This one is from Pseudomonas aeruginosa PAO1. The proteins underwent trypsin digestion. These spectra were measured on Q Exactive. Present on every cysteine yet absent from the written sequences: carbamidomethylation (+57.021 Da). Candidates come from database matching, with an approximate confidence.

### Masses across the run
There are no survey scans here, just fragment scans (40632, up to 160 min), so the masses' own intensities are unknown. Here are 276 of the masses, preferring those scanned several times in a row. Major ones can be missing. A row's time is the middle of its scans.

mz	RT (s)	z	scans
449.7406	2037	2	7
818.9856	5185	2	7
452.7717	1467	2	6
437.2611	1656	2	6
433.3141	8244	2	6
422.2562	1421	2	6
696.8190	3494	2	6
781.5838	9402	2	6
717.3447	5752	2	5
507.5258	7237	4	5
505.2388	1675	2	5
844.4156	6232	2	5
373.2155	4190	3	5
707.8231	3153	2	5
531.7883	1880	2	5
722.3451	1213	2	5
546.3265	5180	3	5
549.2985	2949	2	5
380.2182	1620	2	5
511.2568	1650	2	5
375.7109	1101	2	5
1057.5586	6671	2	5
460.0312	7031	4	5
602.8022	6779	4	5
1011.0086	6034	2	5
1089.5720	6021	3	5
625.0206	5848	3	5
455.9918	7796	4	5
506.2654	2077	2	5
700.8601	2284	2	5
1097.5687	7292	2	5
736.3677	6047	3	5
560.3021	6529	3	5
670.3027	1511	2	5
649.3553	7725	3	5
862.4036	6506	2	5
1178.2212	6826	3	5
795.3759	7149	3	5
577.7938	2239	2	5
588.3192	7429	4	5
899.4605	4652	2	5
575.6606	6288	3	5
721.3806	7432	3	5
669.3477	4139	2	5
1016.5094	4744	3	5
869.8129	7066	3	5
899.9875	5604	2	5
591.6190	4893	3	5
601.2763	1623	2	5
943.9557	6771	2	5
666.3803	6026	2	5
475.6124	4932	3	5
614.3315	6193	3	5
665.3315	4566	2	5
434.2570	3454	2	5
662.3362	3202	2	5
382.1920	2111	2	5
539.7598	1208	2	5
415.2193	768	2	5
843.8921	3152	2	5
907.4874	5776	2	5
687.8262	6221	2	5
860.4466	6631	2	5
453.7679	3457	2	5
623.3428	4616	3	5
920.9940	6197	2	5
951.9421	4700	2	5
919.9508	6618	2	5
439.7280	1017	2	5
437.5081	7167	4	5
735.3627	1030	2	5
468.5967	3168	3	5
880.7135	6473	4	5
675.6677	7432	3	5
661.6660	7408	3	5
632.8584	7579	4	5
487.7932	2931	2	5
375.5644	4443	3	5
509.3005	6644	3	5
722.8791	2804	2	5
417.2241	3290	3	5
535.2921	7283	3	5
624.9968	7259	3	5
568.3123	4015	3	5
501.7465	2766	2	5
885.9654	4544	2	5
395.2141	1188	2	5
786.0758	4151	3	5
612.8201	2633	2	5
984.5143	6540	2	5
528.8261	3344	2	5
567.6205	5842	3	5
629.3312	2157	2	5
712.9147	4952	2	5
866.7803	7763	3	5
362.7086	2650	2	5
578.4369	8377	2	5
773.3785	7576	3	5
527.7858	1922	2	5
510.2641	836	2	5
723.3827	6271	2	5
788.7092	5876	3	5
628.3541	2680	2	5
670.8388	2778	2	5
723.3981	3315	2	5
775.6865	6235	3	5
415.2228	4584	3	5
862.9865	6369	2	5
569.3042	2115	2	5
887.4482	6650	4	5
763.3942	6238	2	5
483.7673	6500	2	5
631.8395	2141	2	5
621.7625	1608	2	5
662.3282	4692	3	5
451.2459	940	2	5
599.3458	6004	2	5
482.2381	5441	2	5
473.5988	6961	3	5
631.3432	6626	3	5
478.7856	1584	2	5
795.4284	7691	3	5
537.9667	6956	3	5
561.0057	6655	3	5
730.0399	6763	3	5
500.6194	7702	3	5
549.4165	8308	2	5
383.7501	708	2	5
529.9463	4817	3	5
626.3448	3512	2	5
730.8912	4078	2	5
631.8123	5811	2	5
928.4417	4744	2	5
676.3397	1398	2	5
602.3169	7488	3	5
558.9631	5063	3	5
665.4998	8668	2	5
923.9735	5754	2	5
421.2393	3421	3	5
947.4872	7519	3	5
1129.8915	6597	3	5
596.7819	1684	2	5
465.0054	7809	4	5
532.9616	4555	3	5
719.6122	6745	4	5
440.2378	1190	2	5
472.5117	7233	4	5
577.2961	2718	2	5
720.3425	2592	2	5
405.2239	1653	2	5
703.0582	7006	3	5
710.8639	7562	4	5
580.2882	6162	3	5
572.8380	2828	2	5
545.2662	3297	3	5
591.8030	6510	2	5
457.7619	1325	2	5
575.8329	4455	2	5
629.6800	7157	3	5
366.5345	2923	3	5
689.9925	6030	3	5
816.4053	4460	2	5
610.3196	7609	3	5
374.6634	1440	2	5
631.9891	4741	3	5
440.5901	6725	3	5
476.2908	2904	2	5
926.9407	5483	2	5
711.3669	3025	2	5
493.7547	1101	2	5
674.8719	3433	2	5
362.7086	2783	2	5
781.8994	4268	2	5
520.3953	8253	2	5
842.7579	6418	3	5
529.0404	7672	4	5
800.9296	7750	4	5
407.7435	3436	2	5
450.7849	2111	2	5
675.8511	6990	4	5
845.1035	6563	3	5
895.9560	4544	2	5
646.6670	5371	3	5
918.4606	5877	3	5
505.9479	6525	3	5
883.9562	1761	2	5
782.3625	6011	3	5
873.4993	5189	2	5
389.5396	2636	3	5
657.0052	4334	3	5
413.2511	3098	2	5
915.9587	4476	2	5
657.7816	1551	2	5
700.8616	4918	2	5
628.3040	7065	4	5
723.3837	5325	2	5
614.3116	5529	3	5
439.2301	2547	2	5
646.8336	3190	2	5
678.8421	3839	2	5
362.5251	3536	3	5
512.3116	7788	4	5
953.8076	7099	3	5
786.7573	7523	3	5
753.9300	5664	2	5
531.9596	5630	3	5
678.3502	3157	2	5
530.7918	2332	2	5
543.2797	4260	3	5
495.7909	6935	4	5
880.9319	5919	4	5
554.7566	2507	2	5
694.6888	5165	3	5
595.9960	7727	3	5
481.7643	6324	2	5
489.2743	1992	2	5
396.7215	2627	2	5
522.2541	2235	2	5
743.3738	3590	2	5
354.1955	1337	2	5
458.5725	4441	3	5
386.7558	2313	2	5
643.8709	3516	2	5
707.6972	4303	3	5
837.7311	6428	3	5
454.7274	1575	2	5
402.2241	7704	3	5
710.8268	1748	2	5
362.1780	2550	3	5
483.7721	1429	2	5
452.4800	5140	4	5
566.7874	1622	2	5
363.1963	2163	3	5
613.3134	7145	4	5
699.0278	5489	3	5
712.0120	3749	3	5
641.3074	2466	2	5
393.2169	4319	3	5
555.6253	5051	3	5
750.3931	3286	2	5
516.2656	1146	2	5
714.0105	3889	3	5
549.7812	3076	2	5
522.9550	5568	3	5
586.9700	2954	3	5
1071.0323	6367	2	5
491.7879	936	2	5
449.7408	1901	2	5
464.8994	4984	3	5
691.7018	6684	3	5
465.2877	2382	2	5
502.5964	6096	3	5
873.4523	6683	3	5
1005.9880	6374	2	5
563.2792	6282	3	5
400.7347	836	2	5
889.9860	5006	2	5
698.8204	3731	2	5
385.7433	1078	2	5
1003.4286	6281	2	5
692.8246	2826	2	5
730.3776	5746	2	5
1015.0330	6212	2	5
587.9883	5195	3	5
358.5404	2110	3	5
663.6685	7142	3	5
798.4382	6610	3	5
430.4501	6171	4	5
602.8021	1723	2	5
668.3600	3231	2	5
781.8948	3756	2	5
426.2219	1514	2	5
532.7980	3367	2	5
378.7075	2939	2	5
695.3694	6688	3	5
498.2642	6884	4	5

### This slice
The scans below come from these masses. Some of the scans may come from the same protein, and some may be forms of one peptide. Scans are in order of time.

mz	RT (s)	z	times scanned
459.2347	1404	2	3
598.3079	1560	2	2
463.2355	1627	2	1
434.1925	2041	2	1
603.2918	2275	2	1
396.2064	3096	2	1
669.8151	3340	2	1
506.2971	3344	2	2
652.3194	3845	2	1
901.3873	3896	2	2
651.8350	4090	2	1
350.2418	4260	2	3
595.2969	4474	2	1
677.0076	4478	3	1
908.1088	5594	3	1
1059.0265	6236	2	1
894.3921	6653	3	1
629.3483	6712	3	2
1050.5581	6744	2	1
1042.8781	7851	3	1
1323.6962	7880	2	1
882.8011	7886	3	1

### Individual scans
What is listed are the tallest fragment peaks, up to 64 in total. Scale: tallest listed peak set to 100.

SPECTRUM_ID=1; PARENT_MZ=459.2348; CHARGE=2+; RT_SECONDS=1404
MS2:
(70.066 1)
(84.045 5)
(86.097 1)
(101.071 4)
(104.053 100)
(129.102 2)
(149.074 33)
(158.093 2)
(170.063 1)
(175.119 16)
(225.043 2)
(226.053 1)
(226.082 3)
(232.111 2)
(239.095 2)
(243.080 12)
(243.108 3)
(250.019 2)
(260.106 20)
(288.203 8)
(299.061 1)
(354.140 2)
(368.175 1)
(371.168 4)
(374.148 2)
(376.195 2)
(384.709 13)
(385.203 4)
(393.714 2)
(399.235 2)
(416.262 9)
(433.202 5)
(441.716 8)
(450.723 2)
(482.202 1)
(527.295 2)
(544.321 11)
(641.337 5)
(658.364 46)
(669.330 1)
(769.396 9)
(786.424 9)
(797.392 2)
Plausible peptides:
#1 MQNQQIR, firm
Protein: Small ribosomal subunit protein uS10 (rpsJ, Q9HWD4)
Identified fragments:
mz,ion
84.05,immonium Q-NH3
86.10,immonium L/I
101.07,immonium Q
104.05,immonium M
158.09,y1-NH3
175.12,y1
232.11,a2
243.08,b2-NH3
243.11,int(QN)
260.11,b2
288.20,y2
371.17,int(QNQ)
374.15,b3
385.20,y6-NH3^2
393.71,y6^2
399.24,y3-NH3
416.26,y3
450.72,precursor-NH3^2
527.30,y4-NH3
544.32,y4
641.34,y5-NH3
658.36,y5
769.40,y6-NH3
786.42,y6

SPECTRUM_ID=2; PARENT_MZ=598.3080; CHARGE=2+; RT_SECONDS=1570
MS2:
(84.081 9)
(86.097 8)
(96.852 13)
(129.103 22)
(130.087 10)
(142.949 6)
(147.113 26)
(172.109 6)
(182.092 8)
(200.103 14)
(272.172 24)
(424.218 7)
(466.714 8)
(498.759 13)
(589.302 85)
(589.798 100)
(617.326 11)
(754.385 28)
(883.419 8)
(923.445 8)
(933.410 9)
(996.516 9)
Plausible peptides:
#1 QALEHNEQVK, firm
Protein: Integration host factor subunit alpha (ihfA, Q51472)
Identified fragments:
mz,ion
84.08,immonium K-NH3
86.10,immonium L/I
129.10,y1-H2O
130.09,y1-NH3
147.11,y1
172.11,a2
182.09,b2-H2O
200.10,b2
424.22,b4-H2O
466.71,b8-H2O^2
498.76,y8^2
589.30,precursor-H2O^2
589.80,precursor-NH3^2
617.33,y5
754.39,y6
933.41,b8-NH3
996.52,y8

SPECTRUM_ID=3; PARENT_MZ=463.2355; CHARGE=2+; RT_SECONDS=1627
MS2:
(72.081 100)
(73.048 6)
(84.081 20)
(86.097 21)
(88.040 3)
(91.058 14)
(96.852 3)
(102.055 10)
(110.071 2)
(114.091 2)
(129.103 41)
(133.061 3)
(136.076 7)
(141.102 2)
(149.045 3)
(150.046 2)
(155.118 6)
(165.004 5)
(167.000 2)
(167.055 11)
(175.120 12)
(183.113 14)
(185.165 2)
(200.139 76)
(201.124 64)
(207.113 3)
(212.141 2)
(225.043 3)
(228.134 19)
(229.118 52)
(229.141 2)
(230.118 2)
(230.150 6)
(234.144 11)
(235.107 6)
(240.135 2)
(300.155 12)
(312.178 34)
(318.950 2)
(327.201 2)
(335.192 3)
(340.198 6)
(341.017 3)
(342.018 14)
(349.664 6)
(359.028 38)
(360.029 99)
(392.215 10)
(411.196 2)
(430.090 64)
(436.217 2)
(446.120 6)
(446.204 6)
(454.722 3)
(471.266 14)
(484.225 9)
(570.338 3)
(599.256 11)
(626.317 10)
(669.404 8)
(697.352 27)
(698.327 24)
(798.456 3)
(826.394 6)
Plausible peptides:
#1 VEAYAGTKS, firm
Protein: Integration host factor subunit alpha (ihfA, Q51472)
Identified fragments:
mz,ion
72.08,immonium V
84.08,immonium K-NH3
88.04,y1-H2O
102.06,immonium E
136.08,immonium Y
201.12,a2
229.12,b2
234.14,y2
300.16,b3
335.19,y3
392.22,y4
454.72,precursor-NH3^2
626.32,y6
697.35,y7
826.39,y8

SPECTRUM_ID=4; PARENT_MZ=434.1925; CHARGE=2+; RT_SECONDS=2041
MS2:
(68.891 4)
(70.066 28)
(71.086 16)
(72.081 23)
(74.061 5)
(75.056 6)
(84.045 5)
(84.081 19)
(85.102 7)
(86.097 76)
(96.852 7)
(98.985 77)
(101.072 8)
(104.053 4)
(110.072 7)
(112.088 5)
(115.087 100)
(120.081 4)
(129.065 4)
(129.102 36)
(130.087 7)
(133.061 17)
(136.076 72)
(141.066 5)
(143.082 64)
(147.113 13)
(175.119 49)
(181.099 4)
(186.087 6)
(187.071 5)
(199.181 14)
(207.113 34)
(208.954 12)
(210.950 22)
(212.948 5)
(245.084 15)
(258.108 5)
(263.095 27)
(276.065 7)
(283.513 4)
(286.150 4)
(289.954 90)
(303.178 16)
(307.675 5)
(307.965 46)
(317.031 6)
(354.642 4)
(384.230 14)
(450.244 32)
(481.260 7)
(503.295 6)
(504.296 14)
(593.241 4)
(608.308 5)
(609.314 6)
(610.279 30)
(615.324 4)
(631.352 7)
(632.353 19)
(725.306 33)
Plausible peptides:
#1 AADCFQR, firm
Protein: Coenzyme A biosynthesis bifunctional protein CoaBC (coaC, Q9HTN4)
Identified fragments:
mz,ion
84.05,immonium Q-NH3
101.07,immonium Q
112.09,immonium R-NH3
115.09,a2
120.08,immonium F
143.08,b2
175.12,y1
258.11,b3
286.15,y2-NH3
303.18,y2
354.64,y5-NH3^2
450.24,y3
610.28,y4
725.31,y5

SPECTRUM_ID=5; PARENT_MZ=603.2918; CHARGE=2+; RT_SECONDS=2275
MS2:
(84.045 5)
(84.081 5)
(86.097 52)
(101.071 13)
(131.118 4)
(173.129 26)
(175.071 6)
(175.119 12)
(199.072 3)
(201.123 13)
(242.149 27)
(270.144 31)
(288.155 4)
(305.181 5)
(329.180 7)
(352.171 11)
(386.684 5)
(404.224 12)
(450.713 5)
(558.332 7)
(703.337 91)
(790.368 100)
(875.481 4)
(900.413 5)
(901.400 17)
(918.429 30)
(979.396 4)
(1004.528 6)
Plausible peptides:
#1 SSLQSPSDASAR, firm
Protein: Probable transporter (PA0352, Q9I6E1)
Identified fragments:
mz,ion
84.05,immonium Q-NH3
86.10,immonium L/I
101.07,immonium Q
173.13,int(SL-CO)
175.07,b2
175.12,y1
201.12,int(SL)
242.15,int(LQ)
270.14,b3-H2O
288.16,b3
329.18,int(SLQ)
352.17,y7^2
386.68,y8-H2O^2
404.22,y4
450.71,y9-H2O^2
703.34,y7
790.37,y8
900.41,y9-H2O
901.40,y9-NH3
918.43,y9

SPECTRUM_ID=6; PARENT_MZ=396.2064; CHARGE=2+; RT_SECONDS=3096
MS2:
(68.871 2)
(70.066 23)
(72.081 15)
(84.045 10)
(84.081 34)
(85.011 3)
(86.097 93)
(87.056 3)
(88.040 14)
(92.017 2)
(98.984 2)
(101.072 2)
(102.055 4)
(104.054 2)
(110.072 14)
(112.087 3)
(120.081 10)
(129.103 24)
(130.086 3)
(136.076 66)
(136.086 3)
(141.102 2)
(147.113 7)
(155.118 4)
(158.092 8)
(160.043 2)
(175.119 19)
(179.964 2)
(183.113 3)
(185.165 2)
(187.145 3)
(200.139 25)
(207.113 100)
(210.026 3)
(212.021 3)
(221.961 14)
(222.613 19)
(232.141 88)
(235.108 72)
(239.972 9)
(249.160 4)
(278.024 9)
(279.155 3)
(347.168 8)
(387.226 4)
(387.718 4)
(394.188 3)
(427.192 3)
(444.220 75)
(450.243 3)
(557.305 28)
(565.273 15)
Plausible peptides:
#1 AYLPDGR, firm
Protein: 5-oxoprolinase subunit A 3 (pxpA3, Q9HVR0)
Identified fragments:
mz,ion
70.07,immonium P
86.10,immonium L/I
88.04,immonium D
112.09,immonium R-NH3
136.08,immonium Y
158.09,y1-NH3
175.12,y1
207.11,a2
222.61,y4^2
232.14,y2
235.11,b2
279.16,y5^2
347.17,y3
427.19,y4-NH3
444.22,y4
557.31,y5

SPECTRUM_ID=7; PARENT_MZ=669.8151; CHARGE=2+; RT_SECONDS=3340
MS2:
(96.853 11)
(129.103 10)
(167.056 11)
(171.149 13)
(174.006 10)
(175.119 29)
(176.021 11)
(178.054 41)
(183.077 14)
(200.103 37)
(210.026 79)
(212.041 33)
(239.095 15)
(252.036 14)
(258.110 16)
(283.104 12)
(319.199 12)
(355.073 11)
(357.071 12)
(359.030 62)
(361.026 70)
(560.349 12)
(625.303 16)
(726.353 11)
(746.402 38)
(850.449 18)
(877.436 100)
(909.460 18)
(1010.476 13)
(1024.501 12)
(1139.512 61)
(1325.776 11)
Plausible peptides:
#1 AQDDYGEAGITAK, firm
Protein: Probable porin (PA3038, Q9HZH0)
Identified fragments:
mz,ion
129.10,y1-H2O
183.08,b2-NH3
200.10,b2
258.11,int(GEA)
319.20,y3
560.35,y6
746.40,y8
909.46,y9
1024.50,y10
1139.51,y11

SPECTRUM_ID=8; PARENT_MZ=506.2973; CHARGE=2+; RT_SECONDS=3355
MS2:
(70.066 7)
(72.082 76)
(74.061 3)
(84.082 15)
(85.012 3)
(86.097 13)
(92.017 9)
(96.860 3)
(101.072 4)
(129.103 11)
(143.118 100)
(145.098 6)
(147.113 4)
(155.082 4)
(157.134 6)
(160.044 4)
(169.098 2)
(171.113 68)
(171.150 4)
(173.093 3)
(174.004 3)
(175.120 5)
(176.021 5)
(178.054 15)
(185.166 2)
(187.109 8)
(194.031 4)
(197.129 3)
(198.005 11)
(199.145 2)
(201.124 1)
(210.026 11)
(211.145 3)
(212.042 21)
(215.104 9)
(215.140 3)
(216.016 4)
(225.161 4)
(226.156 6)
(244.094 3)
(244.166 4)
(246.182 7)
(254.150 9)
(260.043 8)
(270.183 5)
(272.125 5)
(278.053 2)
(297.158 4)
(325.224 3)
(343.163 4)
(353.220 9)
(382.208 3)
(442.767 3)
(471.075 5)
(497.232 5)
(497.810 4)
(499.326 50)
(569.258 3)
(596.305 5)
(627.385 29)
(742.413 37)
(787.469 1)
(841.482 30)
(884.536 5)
Plausible peptides:
#1 AVVDGAPGVVK, firm
Protein: Large ribosomal subunit protein bL12 (rplL, Q9HWC8)
Identified fragments:
mz,ion
70.07,immonium P
72.08,immonium V
84.08,immonium K-NH3
129.10,y1-H2O
143.12,a2
147.11,y1
155.08,int(PG)
169.10,int(AP)
171.11,b2
171.15,int(VV-CO)
187.11,int(VD-CO)
199.15,int(VV)
215.10,int(VD)
244.09,int(DGA)
246.18,y2
254.15,int(PGV)
270.18,b3
272.13,int(VDG)
343.16,int(VDGA)
353.22,int(PGVV)
499.33,y5
627.39,y7
742.41,y8
841.48,y9

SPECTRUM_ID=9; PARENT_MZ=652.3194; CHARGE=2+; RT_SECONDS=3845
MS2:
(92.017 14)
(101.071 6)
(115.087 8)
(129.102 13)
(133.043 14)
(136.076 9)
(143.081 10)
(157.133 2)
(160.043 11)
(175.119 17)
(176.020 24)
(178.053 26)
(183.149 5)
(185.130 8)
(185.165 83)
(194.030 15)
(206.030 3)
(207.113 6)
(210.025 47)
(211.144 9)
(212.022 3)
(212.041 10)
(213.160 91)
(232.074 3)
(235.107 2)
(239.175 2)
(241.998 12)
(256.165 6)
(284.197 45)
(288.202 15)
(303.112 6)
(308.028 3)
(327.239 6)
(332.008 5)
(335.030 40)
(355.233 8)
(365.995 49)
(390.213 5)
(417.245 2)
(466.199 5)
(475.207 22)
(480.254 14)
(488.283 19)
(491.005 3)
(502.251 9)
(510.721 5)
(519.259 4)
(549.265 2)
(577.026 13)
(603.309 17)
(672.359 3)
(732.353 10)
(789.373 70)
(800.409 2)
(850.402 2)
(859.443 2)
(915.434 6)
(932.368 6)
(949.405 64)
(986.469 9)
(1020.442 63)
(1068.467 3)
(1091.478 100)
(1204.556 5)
Plausible peptides:
#1 VLAACGEDAELR, firm
Protein: Sigma factor AlgU negative regulatory protein (mucA, P38107)
Identified fragments:
mz,ion
115.09,int(AA-CO)
133.04,immonium C(cam)
143.08,int(AA)
157.13,int(LA-CO)
175.12,y1
185.13,int(LA)
185.17,a2
213.16,b2
232.07,int(AC)
256.17,int(LAA)
284.20,b3
288.20,y2
303.11,int(AAC)
327.24,a4
355.23,b4
417.25,y3
466.20,y8-H2O^2
475.21,y8^2
488.28,y4
510.72,y9^2
603.31,y5
732.35,y6
789.37,y7
949.41,y8
1020.44,y9
1091.48,y10
1204.56,y11

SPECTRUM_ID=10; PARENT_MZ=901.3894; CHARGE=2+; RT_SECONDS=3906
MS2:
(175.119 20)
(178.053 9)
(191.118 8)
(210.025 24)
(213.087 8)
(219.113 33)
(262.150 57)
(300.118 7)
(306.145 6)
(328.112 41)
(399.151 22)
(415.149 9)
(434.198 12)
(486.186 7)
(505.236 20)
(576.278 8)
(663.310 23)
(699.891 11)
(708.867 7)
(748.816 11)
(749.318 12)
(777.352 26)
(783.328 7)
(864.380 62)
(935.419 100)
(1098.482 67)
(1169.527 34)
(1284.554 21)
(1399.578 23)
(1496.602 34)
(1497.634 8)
Plausible peptides:
#1 FASPDDAYASNSAAGDSR, firm
Protein: Outer membrane lipoprotein (PA3317, Q9HYS7)
Identified fragments:
mz,ion
175.12,y1
191.12,a2
213.09,int(PD)
219.11,b2
262.15,y2
300.12,int(SPD)
306.15,b3
328.11,int(PDD)
399.15,int(PDDA)
415.15,int(SPDD)
434.20,y4
505.24,y5
576.28,y6
663.31,y7
748.82,y15^2
749.32,y15^2 13C
777.35,y8
783.33,y16-H2O^2
864.38,y9
935.42,y10
1098.48,y11
1169.53,y12
1284.55,y13
1399.58,y14
1496.60,y15

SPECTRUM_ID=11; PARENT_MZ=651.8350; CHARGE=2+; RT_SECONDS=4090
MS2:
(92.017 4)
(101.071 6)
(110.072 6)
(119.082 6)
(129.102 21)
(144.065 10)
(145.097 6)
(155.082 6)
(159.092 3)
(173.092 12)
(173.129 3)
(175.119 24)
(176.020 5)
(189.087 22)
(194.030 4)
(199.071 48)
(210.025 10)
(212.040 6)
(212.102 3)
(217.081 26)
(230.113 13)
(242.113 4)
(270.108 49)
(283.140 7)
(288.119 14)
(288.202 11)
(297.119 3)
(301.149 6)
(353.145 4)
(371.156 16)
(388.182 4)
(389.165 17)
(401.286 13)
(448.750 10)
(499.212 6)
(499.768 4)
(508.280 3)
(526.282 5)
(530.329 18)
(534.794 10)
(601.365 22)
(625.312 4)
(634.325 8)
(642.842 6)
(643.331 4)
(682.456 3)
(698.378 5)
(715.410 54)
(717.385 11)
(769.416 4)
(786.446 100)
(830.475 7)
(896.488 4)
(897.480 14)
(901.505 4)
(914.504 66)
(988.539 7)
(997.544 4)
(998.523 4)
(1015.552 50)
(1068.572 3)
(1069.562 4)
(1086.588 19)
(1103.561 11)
Plausible peptides:
#1 DTATQANAELLR, firm
Protein: Coenzyme A biosynthesis bifunctional protein CoaBC (coaC, Q9HTN4)
Identified fragments:
mz,ion
101.07,immonium Q
145.10,int(TA-CO)
155.08,int(TA-H2O)
173.09,int(TA)
175.12,y1
189.09,a2
199.07,b2-H2O
212.10,int(TQ-H2O)
217.08,b2
230.11,int(TQ)
270.11,b3-H2O
283.14,int(ATQ-H2O)
288.12,b3
288.20,y2
301.15,int(ATQ)
371.16,b4-H2O
389.17,b4
401.29,y3
448.75,y8-H2O^2
499.21,b5-H2O
499.77,y9-NH3^2
508.28,y9^2
530.33,y4
534.79,y10-H2O^2
601.37,y5
698.38,y6-NH3
715.41,y6
769.42,y7-NH3
786.45,y7
896.49,y8-H2O
897.48,y8-NH3
914.50,y8
997.54,y9-H2O
998.52,y9-NH3
1015.55,y9
1068.57,y10-H2O
1069.56,y10-NH3
1086.59,y10

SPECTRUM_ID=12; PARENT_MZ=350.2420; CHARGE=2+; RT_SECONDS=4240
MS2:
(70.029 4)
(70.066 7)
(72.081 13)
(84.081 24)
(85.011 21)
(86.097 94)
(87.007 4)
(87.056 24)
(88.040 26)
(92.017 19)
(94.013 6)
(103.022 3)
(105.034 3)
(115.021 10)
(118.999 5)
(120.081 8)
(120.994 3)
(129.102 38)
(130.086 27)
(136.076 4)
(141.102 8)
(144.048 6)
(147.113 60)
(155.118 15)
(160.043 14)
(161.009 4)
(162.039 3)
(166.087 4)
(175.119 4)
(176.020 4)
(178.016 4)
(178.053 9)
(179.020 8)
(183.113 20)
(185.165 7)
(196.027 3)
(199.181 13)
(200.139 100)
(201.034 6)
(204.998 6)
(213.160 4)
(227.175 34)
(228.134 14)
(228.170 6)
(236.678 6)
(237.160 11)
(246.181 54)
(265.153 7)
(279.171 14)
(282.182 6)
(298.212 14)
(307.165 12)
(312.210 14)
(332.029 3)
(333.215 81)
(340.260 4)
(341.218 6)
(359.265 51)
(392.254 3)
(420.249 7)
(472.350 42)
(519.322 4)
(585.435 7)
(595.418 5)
Plausible peptides: unassigned

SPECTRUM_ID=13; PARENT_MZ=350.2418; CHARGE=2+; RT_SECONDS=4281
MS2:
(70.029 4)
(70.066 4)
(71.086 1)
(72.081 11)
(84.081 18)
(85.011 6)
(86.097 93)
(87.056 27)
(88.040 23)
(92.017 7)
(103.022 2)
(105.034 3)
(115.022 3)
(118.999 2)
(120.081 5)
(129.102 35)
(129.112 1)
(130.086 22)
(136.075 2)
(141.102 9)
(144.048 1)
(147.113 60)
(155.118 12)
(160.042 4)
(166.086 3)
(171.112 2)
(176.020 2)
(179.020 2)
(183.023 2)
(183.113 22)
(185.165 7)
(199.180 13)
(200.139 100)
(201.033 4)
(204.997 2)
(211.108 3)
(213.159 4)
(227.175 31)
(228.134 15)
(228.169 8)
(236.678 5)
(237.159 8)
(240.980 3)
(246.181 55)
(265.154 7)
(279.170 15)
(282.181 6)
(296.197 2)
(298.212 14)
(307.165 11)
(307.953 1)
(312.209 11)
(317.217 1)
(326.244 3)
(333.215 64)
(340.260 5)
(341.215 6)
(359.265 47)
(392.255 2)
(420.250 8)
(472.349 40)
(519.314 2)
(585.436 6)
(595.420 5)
Plausible peptides: unidentified

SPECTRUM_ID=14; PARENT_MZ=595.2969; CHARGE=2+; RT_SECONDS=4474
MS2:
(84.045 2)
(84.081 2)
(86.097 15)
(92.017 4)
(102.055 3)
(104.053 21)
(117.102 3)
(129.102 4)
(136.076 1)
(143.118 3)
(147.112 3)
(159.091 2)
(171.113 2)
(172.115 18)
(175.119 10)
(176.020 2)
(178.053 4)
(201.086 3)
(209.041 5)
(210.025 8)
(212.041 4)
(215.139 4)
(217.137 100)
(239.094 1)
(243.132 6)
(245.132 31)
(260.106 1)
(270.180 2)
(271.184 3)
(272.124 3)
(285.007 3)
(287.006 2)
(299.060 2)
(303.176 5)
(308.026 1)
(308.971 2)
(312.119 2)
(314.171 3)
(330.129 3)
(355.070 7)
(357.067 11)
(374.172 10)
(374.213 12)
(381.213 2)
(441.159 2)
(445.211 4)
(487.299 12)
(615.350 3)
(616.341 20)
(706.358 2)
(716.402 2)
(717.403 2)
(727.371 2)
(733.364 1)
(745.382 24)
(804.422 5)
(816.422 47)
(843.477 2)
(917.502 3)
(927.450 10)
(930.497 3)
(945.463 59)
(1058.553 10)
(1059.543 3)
Plausible peptides:
#1 MLEAEELAQR, firm
Protein: Coenzyme A biosynthesis bifunctional protein CoaBC (coaC, Q9HTN4)
Identified fragments:
mz,ion
84.05,immonium E-H2O
86.10,immonium L/I
102.06,immonium E
104.05,immonium M
175.12,y1
201.09,int(EA)
215.14,int(LE-CO)
217.14,a2
243.13,int(LE)
245.13,b2
303.18,y2
312.12,int(EAE-H2O)
314.17,int(LEA)
330.13,int(EAE)
374.17,b3
374.21,y3
445.21,b4
487.30,y4
616.34,y5
727.37,y6-H2O
745.38,y6
816.42,y7
927.45,y8-H2O
945.46,y8
1058.55,y9

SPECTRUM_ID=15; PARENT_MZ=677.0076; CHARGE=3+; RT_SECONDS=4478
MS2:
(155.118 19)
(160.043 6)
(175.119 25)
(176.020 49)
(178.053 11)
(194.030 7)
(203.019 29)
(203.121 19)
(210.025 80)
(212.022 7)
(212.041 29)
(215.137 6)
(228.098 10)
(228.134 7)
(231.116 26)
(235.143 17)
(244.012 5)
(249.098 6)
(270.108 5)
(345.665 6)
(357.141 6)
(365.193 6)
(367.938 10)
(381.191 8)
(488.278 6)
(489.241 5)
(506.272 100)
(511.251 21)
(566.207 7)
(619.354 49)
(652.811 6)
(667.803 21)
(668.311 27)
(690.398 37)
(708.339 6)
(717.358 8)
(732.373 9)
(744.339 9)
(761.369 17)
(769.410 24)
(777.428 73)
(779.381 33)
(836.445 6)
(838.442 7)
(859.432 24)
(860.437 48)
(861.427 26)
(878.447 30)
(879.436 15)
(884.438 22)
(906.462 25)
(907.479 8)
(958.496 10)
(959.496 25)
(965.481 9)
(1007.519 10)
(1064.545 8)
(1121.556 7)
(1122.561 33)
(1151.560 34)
Plausible peptides:
#1 QHVQQSAVSGTESALPYAR, firm
Protein: Sigma factor AlgU negative regulatory protein (mucA, P38107)
Identified fragments:
mz,ion
175.12,y1
228.13,int(VQ)
249.10,b2-NH3
345.67,b6-H2O^2
365.19,b3
381.19,b7-H2O^2
489.24,y4-NH3
506.27,y4
619.35,y5
690.40,y6
708.34,b6
761.37,b7-H2O
777.43,y7
779.38,b7
860.44,b8-H2O
861.43,b8-NH3
878.45,b8
906.46,y8
965.48,b9
1007.52,y9
1064.55,y10
1151.56,y11

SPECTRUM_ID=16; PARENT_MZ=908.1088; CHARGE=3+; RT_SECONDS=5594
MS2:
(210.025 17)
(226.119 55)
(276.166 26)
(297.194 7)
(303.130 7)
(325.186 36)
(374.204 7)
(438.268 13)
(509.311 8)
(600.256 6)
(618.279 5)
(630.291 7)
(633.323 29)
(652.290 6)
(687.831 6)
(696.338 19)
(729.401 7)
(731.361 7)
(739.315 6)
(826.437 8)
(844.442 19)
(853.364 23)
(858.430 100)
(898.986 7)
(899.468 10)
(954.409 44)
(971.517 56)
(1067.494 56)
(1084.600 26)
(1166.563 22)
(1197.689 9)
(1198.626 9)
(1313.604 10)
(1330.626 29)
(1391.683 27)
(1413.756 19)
Plausible peptides:
#1 GPAVLAGYSEEQGAPQVITNSSSSDTR as its M+1 isotope, firm
Protein: Sigma factor AlgU negative regulatory protein (mucA, P38107)
Identified fragments:
mz,ion
226.12,b3
276.17,y2
297.19,a4
303.13,int(TNS)
325.19,b4
438.27,b5
509.31,b6
652.29,y6
687.83,y13-NH3^2
696.34,y13^2
729.40,b8
739.32,y7
853.36,y8
954.41,y9
1067.49,y10
1166.56,y11
1313.60,b14-NH3
1330.63,b14
1391.68,y13

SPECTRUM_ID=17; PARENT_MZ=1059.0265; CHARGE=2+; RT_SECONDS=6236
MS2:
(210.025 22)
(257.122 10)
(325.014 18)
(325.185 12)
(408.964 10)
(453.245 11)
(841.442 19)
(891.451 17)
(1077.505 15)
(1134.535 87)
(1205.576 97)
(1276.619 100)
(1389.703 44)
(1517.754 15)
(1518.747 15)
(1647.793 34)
Plausible peptides:
#1 AGQTLEQLAAGGEGSLSDSVAR, good
Protein: Peptidase M48 domain-containing protein (PA5047, Q9HUD2)
Identified fragments:
mz,ion
257.12,b3
453.25,b5-H2O
841.44,b8
891.45,y9
1077.51,y11
1134.54,y12
1205.58,y13
1276.62,y14
1389.70,y15
1517.75,y16
1518.75,y16 13C

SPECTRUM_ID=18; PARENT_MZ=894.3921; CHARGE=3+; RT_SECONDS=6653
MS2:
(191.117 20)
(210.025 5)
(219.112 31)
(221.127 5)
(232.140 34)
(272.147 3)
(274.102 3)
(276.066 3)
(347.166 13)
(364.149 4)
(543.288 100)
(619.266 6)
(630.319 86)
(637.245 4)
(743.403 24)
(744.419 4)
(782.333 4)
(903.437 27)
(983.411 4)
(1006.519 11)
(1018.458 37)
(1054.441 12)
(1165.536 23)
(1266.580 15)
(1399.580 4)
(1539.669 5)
Plausible peptides: unassigned

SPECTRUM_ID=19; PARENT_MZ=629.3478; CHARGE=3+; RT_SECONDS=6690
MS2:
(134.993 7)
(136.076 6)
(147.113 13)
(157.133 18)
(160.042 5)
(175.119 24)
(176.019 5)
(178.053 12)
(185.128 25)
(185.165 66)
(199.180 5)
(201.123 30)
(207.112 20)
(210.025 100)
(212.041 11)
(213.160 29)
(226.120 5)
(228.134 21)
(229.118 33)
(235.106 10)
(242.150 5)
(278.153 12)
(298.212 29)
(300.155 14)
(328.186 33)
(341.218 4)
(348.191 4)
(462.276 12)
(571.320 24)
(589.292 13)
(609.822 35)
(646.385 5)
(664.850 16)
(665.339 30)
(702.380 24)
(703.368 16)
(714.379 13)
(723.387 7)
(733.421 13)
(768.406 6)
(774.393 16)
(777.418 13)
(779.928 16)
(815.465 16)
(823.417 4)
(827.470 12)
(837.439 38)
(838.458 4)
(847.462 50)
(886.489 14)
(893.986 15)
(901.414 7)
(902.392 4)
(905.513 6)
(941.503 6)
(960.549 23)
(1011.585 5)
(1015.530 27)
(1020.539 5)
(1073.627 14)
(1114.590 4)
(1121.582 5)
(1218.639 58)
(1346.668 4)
Plausible peptides:
#1 VLDIVQPTDKTVDALMK, firm
Protein: Small ribosomal subunit protein uS10 (rpsJ, Q9HWD4)
Identified fragments:
mz,ion
147.11,y1
185.17,a2
213.16,b2
278.15,y2
300.16,int(DAL)
328.19,b3
341.22,int(IVQ)
462.28,y4
609.82,y11^2
664.85,y12-H2O^2
665.34,y12-NH3^2
714.38,y13-H2O^2
723.39,y13^2
777.42,y7
779.93,y14^2
837.44,y15^2
893.99,y16^2
905.51,y8
1020.54,y9
1121.58,y10
1218.64,y11

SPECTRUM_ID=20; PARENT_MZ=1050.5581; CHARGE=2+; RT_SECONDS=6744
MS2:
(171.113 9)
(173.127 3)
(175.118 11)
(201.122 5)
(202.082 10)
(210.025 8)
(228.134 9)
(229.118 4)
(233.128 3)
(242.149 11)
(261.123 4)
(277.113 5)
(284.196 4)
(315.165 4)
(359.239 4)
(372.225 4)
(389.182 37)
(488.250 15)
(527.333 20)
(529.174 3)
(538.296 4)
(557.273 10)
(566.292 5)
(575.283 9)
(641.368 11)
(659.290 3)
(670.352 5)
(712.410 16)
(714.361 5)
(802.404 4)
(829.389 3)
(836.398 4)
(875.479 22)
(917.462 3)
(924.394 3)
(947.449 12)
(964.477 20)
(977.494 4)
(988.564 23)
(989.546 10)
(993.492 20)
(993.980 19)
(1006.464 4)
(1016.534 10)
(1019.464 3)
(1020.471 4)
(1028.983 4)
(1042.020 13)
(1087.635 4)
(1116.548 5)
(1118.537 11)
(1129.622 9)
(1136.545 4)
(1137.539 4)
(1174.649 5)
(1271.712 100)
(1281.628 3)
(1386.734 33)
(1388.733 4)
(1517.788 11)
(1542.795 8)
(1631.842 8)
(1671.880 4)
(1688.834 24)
Plausible peptides:
#1 VALQGNMDPSVLYANPAAIR, good
Protein: Uroporphyrinogen decarboxylase (hemE, P95458)
Identified fragments:
mz,ion
171.11,b2
175.12,y1
242.15,int(LQ)
284.20,b3
359.24,y3
527.33,y5
566.29,b6-NH3
641.37,y6
712.41,y7
714.36,b7
829.39,b8
836.40,y16-NH3^2
875.48,y8
988.56,y9
1042.02,precursor-NH3^2
1087.64,y10
1174.65,y11
1271.71,y12
1386.73,y13
1517.79,y14
1631.84,y15
1688.83,y16

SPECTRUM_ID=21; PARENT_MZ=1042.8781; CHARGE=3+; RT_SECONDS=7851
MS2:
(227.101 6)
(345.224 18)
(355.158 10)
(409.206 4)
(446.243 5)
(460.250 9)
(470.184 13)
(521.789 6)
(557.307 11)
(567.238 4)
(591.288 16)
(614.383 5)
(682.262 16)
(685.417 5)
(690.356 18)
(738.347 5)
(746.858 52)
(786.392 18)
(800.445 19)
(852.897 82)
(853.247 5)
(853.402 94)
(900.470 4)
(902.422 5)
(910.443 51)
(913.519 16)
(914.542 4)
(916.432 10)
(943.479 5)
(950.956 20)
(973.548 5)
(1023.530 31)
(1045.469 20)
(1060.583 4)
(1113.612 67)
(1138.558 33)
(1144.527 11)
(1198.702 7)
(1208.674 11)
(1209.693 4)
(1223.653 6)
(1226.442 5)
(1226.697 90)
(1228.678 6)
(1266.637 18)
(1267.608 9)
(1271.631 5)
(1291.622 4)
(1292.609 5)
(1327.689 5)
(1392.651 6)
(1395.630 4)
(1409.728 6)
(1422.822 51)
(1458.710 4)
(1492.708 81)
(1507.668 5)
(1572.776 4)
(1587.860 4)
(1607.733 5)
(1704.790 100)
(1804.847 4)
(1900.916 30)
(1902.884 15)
Plausible peptides:
#1 KVVSSLADIEALPVPDPEQDLGYVMDAVR, firm
Protein: Uroporphyrinogen decarboxylase (hemE, P95458)
Identified fragments:
mz,ion
227.10,int(PE)
345.22,y3
355.16,int(PEQ)
409.21,int(PVPD)
460.25,y4
470.18,int(DPEQ)
521.79,b10^2
557.31,b11^2
567.24,int(PDPEQ)
591.29,y5
614.38,b6
682.26,int(PDPEQD)
685.42,b7
690.36,y6
738.35,y13-NH3^2
746.86,y13^2
800.45,b8
852.90,y15^2
853.40,y15^2 13C
902.42,y16^2
910.44,y8
913.52,b9
950.96,y17^2
1023.53,y9
1113.61,b11
1138.56,y10
1198.70,a12
1208.67,b12-H2O
1209.69,b12-NH3
1226.70,b12
1266.64,y11
1395.63,y12
1422.82,b14
1492.71,y13
1607.73,y14
1704.79,y15
1900.92,y17

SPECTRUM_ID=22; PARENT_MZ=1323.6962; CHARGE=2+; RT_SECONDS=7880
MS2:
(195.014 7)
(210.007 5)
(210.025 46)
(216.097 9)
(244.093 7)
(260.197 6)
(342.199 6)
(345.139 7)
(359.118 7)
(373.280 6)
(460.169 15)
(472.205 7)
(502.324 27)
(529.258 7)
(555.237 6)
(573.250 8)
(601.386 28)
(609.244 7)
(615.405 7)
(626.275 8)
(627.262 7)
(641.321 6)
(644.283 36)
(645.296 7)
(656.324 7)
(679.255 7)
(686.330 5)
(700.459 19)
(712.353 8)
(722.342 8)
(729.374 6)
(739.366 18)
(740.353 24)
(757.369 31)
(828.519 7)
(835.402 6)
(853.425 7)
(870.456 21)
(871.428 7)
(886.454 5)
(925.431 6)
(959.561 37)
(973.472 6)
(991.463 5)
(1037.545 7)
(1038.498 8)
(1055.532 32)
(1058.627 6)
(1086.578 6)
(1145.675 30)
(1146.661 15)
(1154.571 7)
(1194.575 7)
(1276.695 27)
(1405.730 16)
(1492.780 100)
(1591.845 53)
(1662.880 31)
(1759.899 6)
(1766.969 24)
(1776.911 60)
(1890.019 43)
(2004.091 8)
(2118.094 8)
Plausible peptides:
#1 ALTNEDIINAVSEMSVMQVVELIK, firm
Protein: Large ribosomal subunit protein bL12 (rplL, Q9HWC8)
Identified fragments:
mz,ion
216.10,int(TN)
244.09,int(NE)
260.20,y2
342.20,int(DII)
345.14,int(TNE)
359.12,int(NED)
373.28,y3
460.17,int(TNED)
472.21,int(NEDI)
502.32,y4
529.26,b5
601.39,y5
626.28,b6-H2O
627.26,b6-NH3
644.28,b6
700.46,y6
729.37,a7
739.37,b7-H2O
740.35,b7-NH3
757.37,b7
828.52,y7
853.43,b8-NH3
870.46,b8
959.56,y8
1037.55,b10-H2O
1038.50,b10-NH3
1055.53,b10
1058.63,y9
1145.68,y10
1276.70,y11
1405.73,y12
1492.78,y13
1591.85,y14
1662.88,y15
1759.90,y16-NH3
1776.91,y16
1890.02,y17
2118.09,y19

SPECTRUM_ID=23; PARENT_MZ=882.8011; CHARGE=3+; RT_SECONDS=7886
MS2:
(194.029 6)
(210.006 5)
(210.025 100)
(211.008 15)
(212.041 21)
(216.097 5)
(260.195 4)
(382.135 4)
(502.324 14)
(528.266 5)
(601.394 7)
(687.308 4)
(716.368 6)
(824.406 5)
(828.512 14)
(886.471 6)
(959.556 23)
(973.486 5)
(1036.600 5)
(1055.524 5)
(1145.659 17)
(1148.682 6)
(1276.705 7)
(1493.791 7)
Same neutral mass as scan 22, at another charge and at about the same time. Shared peaks include scan 22's b10, y2, y4, y5, y7, y8, y10 and y11.
Plausible peptides:
#1 ALTNEDIINAVSEMSVMQVVELIK, good
Protein: Large ribosomal subunit protein bL12 (rplL, Q9HWC8)
Identified fragments:
mz,ion
260.20,y2
502.32,y4
601.39,y5
828.51,y7
959.56,y8
1055.52,b10
1145.66,y10
1276.71,y11

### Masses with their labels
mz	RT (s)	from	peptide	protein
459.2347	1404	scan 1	MQNQQIR	rpsJ
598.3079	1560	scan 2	QALEHNEQVK	ihfA
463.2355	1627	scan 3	VEAYAGTKS	ihfA
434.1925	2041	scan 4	AADCFQR	coaC
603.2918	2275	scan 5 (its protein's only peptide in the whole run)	SSLQSPSDASAR	Probable transporter (Q9I6E1) (rests on one peptide)
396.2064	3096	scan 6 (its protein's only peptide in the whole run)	AYLPDGR	pxpA3 (rests on one peptide)
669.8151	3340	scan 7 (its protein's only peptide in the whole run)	AQDDYGEAGITAK	Probable porin (Q9HZH0) (rests on one peptide)
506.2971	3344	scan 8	AVVDGAPGVVK	rplL
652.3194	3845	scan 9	VLAACGEDAELR	mucA
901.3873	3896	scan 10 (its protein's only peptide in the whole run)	FASPDDAYASNSAAGDSR	Outer membrane lipoprotein (Q9HYS7) (rests on one peptide)
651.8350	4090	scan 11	DTATQANAELLR	coaC
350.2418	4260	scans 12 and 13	unknown	-
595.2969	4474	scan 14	MLEAEELAQR	coaC
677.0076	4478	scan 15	QHVQQSAVSGTESALPYAR	mucA
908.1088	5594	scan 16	GPAVLAGYSEEQGAPQVITNSSSSDTR as its M+1 isotope	mucA
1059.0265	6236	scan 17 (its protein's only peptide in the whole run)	AGQTLEQLAAGGEGSLSDSVAR	Peptidase M48 domain-containing protein (Q9HUD2) (rests on one peptide)
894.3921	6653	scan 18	unknown	-
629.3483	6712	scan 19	VLDIVQPTDKTVDALMK	rpsJ
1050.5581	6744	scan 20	VALQGNMDPSVLYANPAAIR	hemE
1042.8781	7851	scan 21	KVVSSLADIEALPVPDPEQDLGYVMDAVR	hemE
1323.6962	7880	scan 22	ALTNEDIINAVSEMSVMQVVELIK	rplL
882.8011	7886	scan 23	ALTNEDIINAVSEMSVMQVVELIK	rplL

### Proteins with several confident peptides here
- Scans 1 and 19: 2 peptides of Small ribosomal subunit protein uS10 (rpsJ, Q9HWD4). These scans cover residues 1-7 and 73-89 of its 103 residues.
- Scans 2 and 3: 2 peptides of Integration host factor subunit alpha (ihfA, Q51472). These scans cover residues 37-46 and 92-100 of its 100 residues.
- Scans 4, 11 and 14: 3 peptides of Coenzyme A biosynthesis bifunctional protein CoaBC (coaC, Q9HTN4). These scans cover residues 132-143 and 167-183 of its 402 residues.
- Scans 8, 22 and 23: 2 peptides of Large ribosomal subunit protein bL12 (rplL, Q9HWC8). These scans cover residues 2-25 and 87-97 of its 122 residues.
- Scans 9, 15 and 16: 3 peptides of Sigma factor AlgU negative regulatory protein (mucA, P38107). These scans cover residues 26-37, 131-157 and 169-187 of its 194 residues.
- Scans 20 and 21: 2 peptides of Uroporphyrinogen decarboxylase (hemE, P95458). These scans cover residues 102-130 and 287-306 of its 355 residues.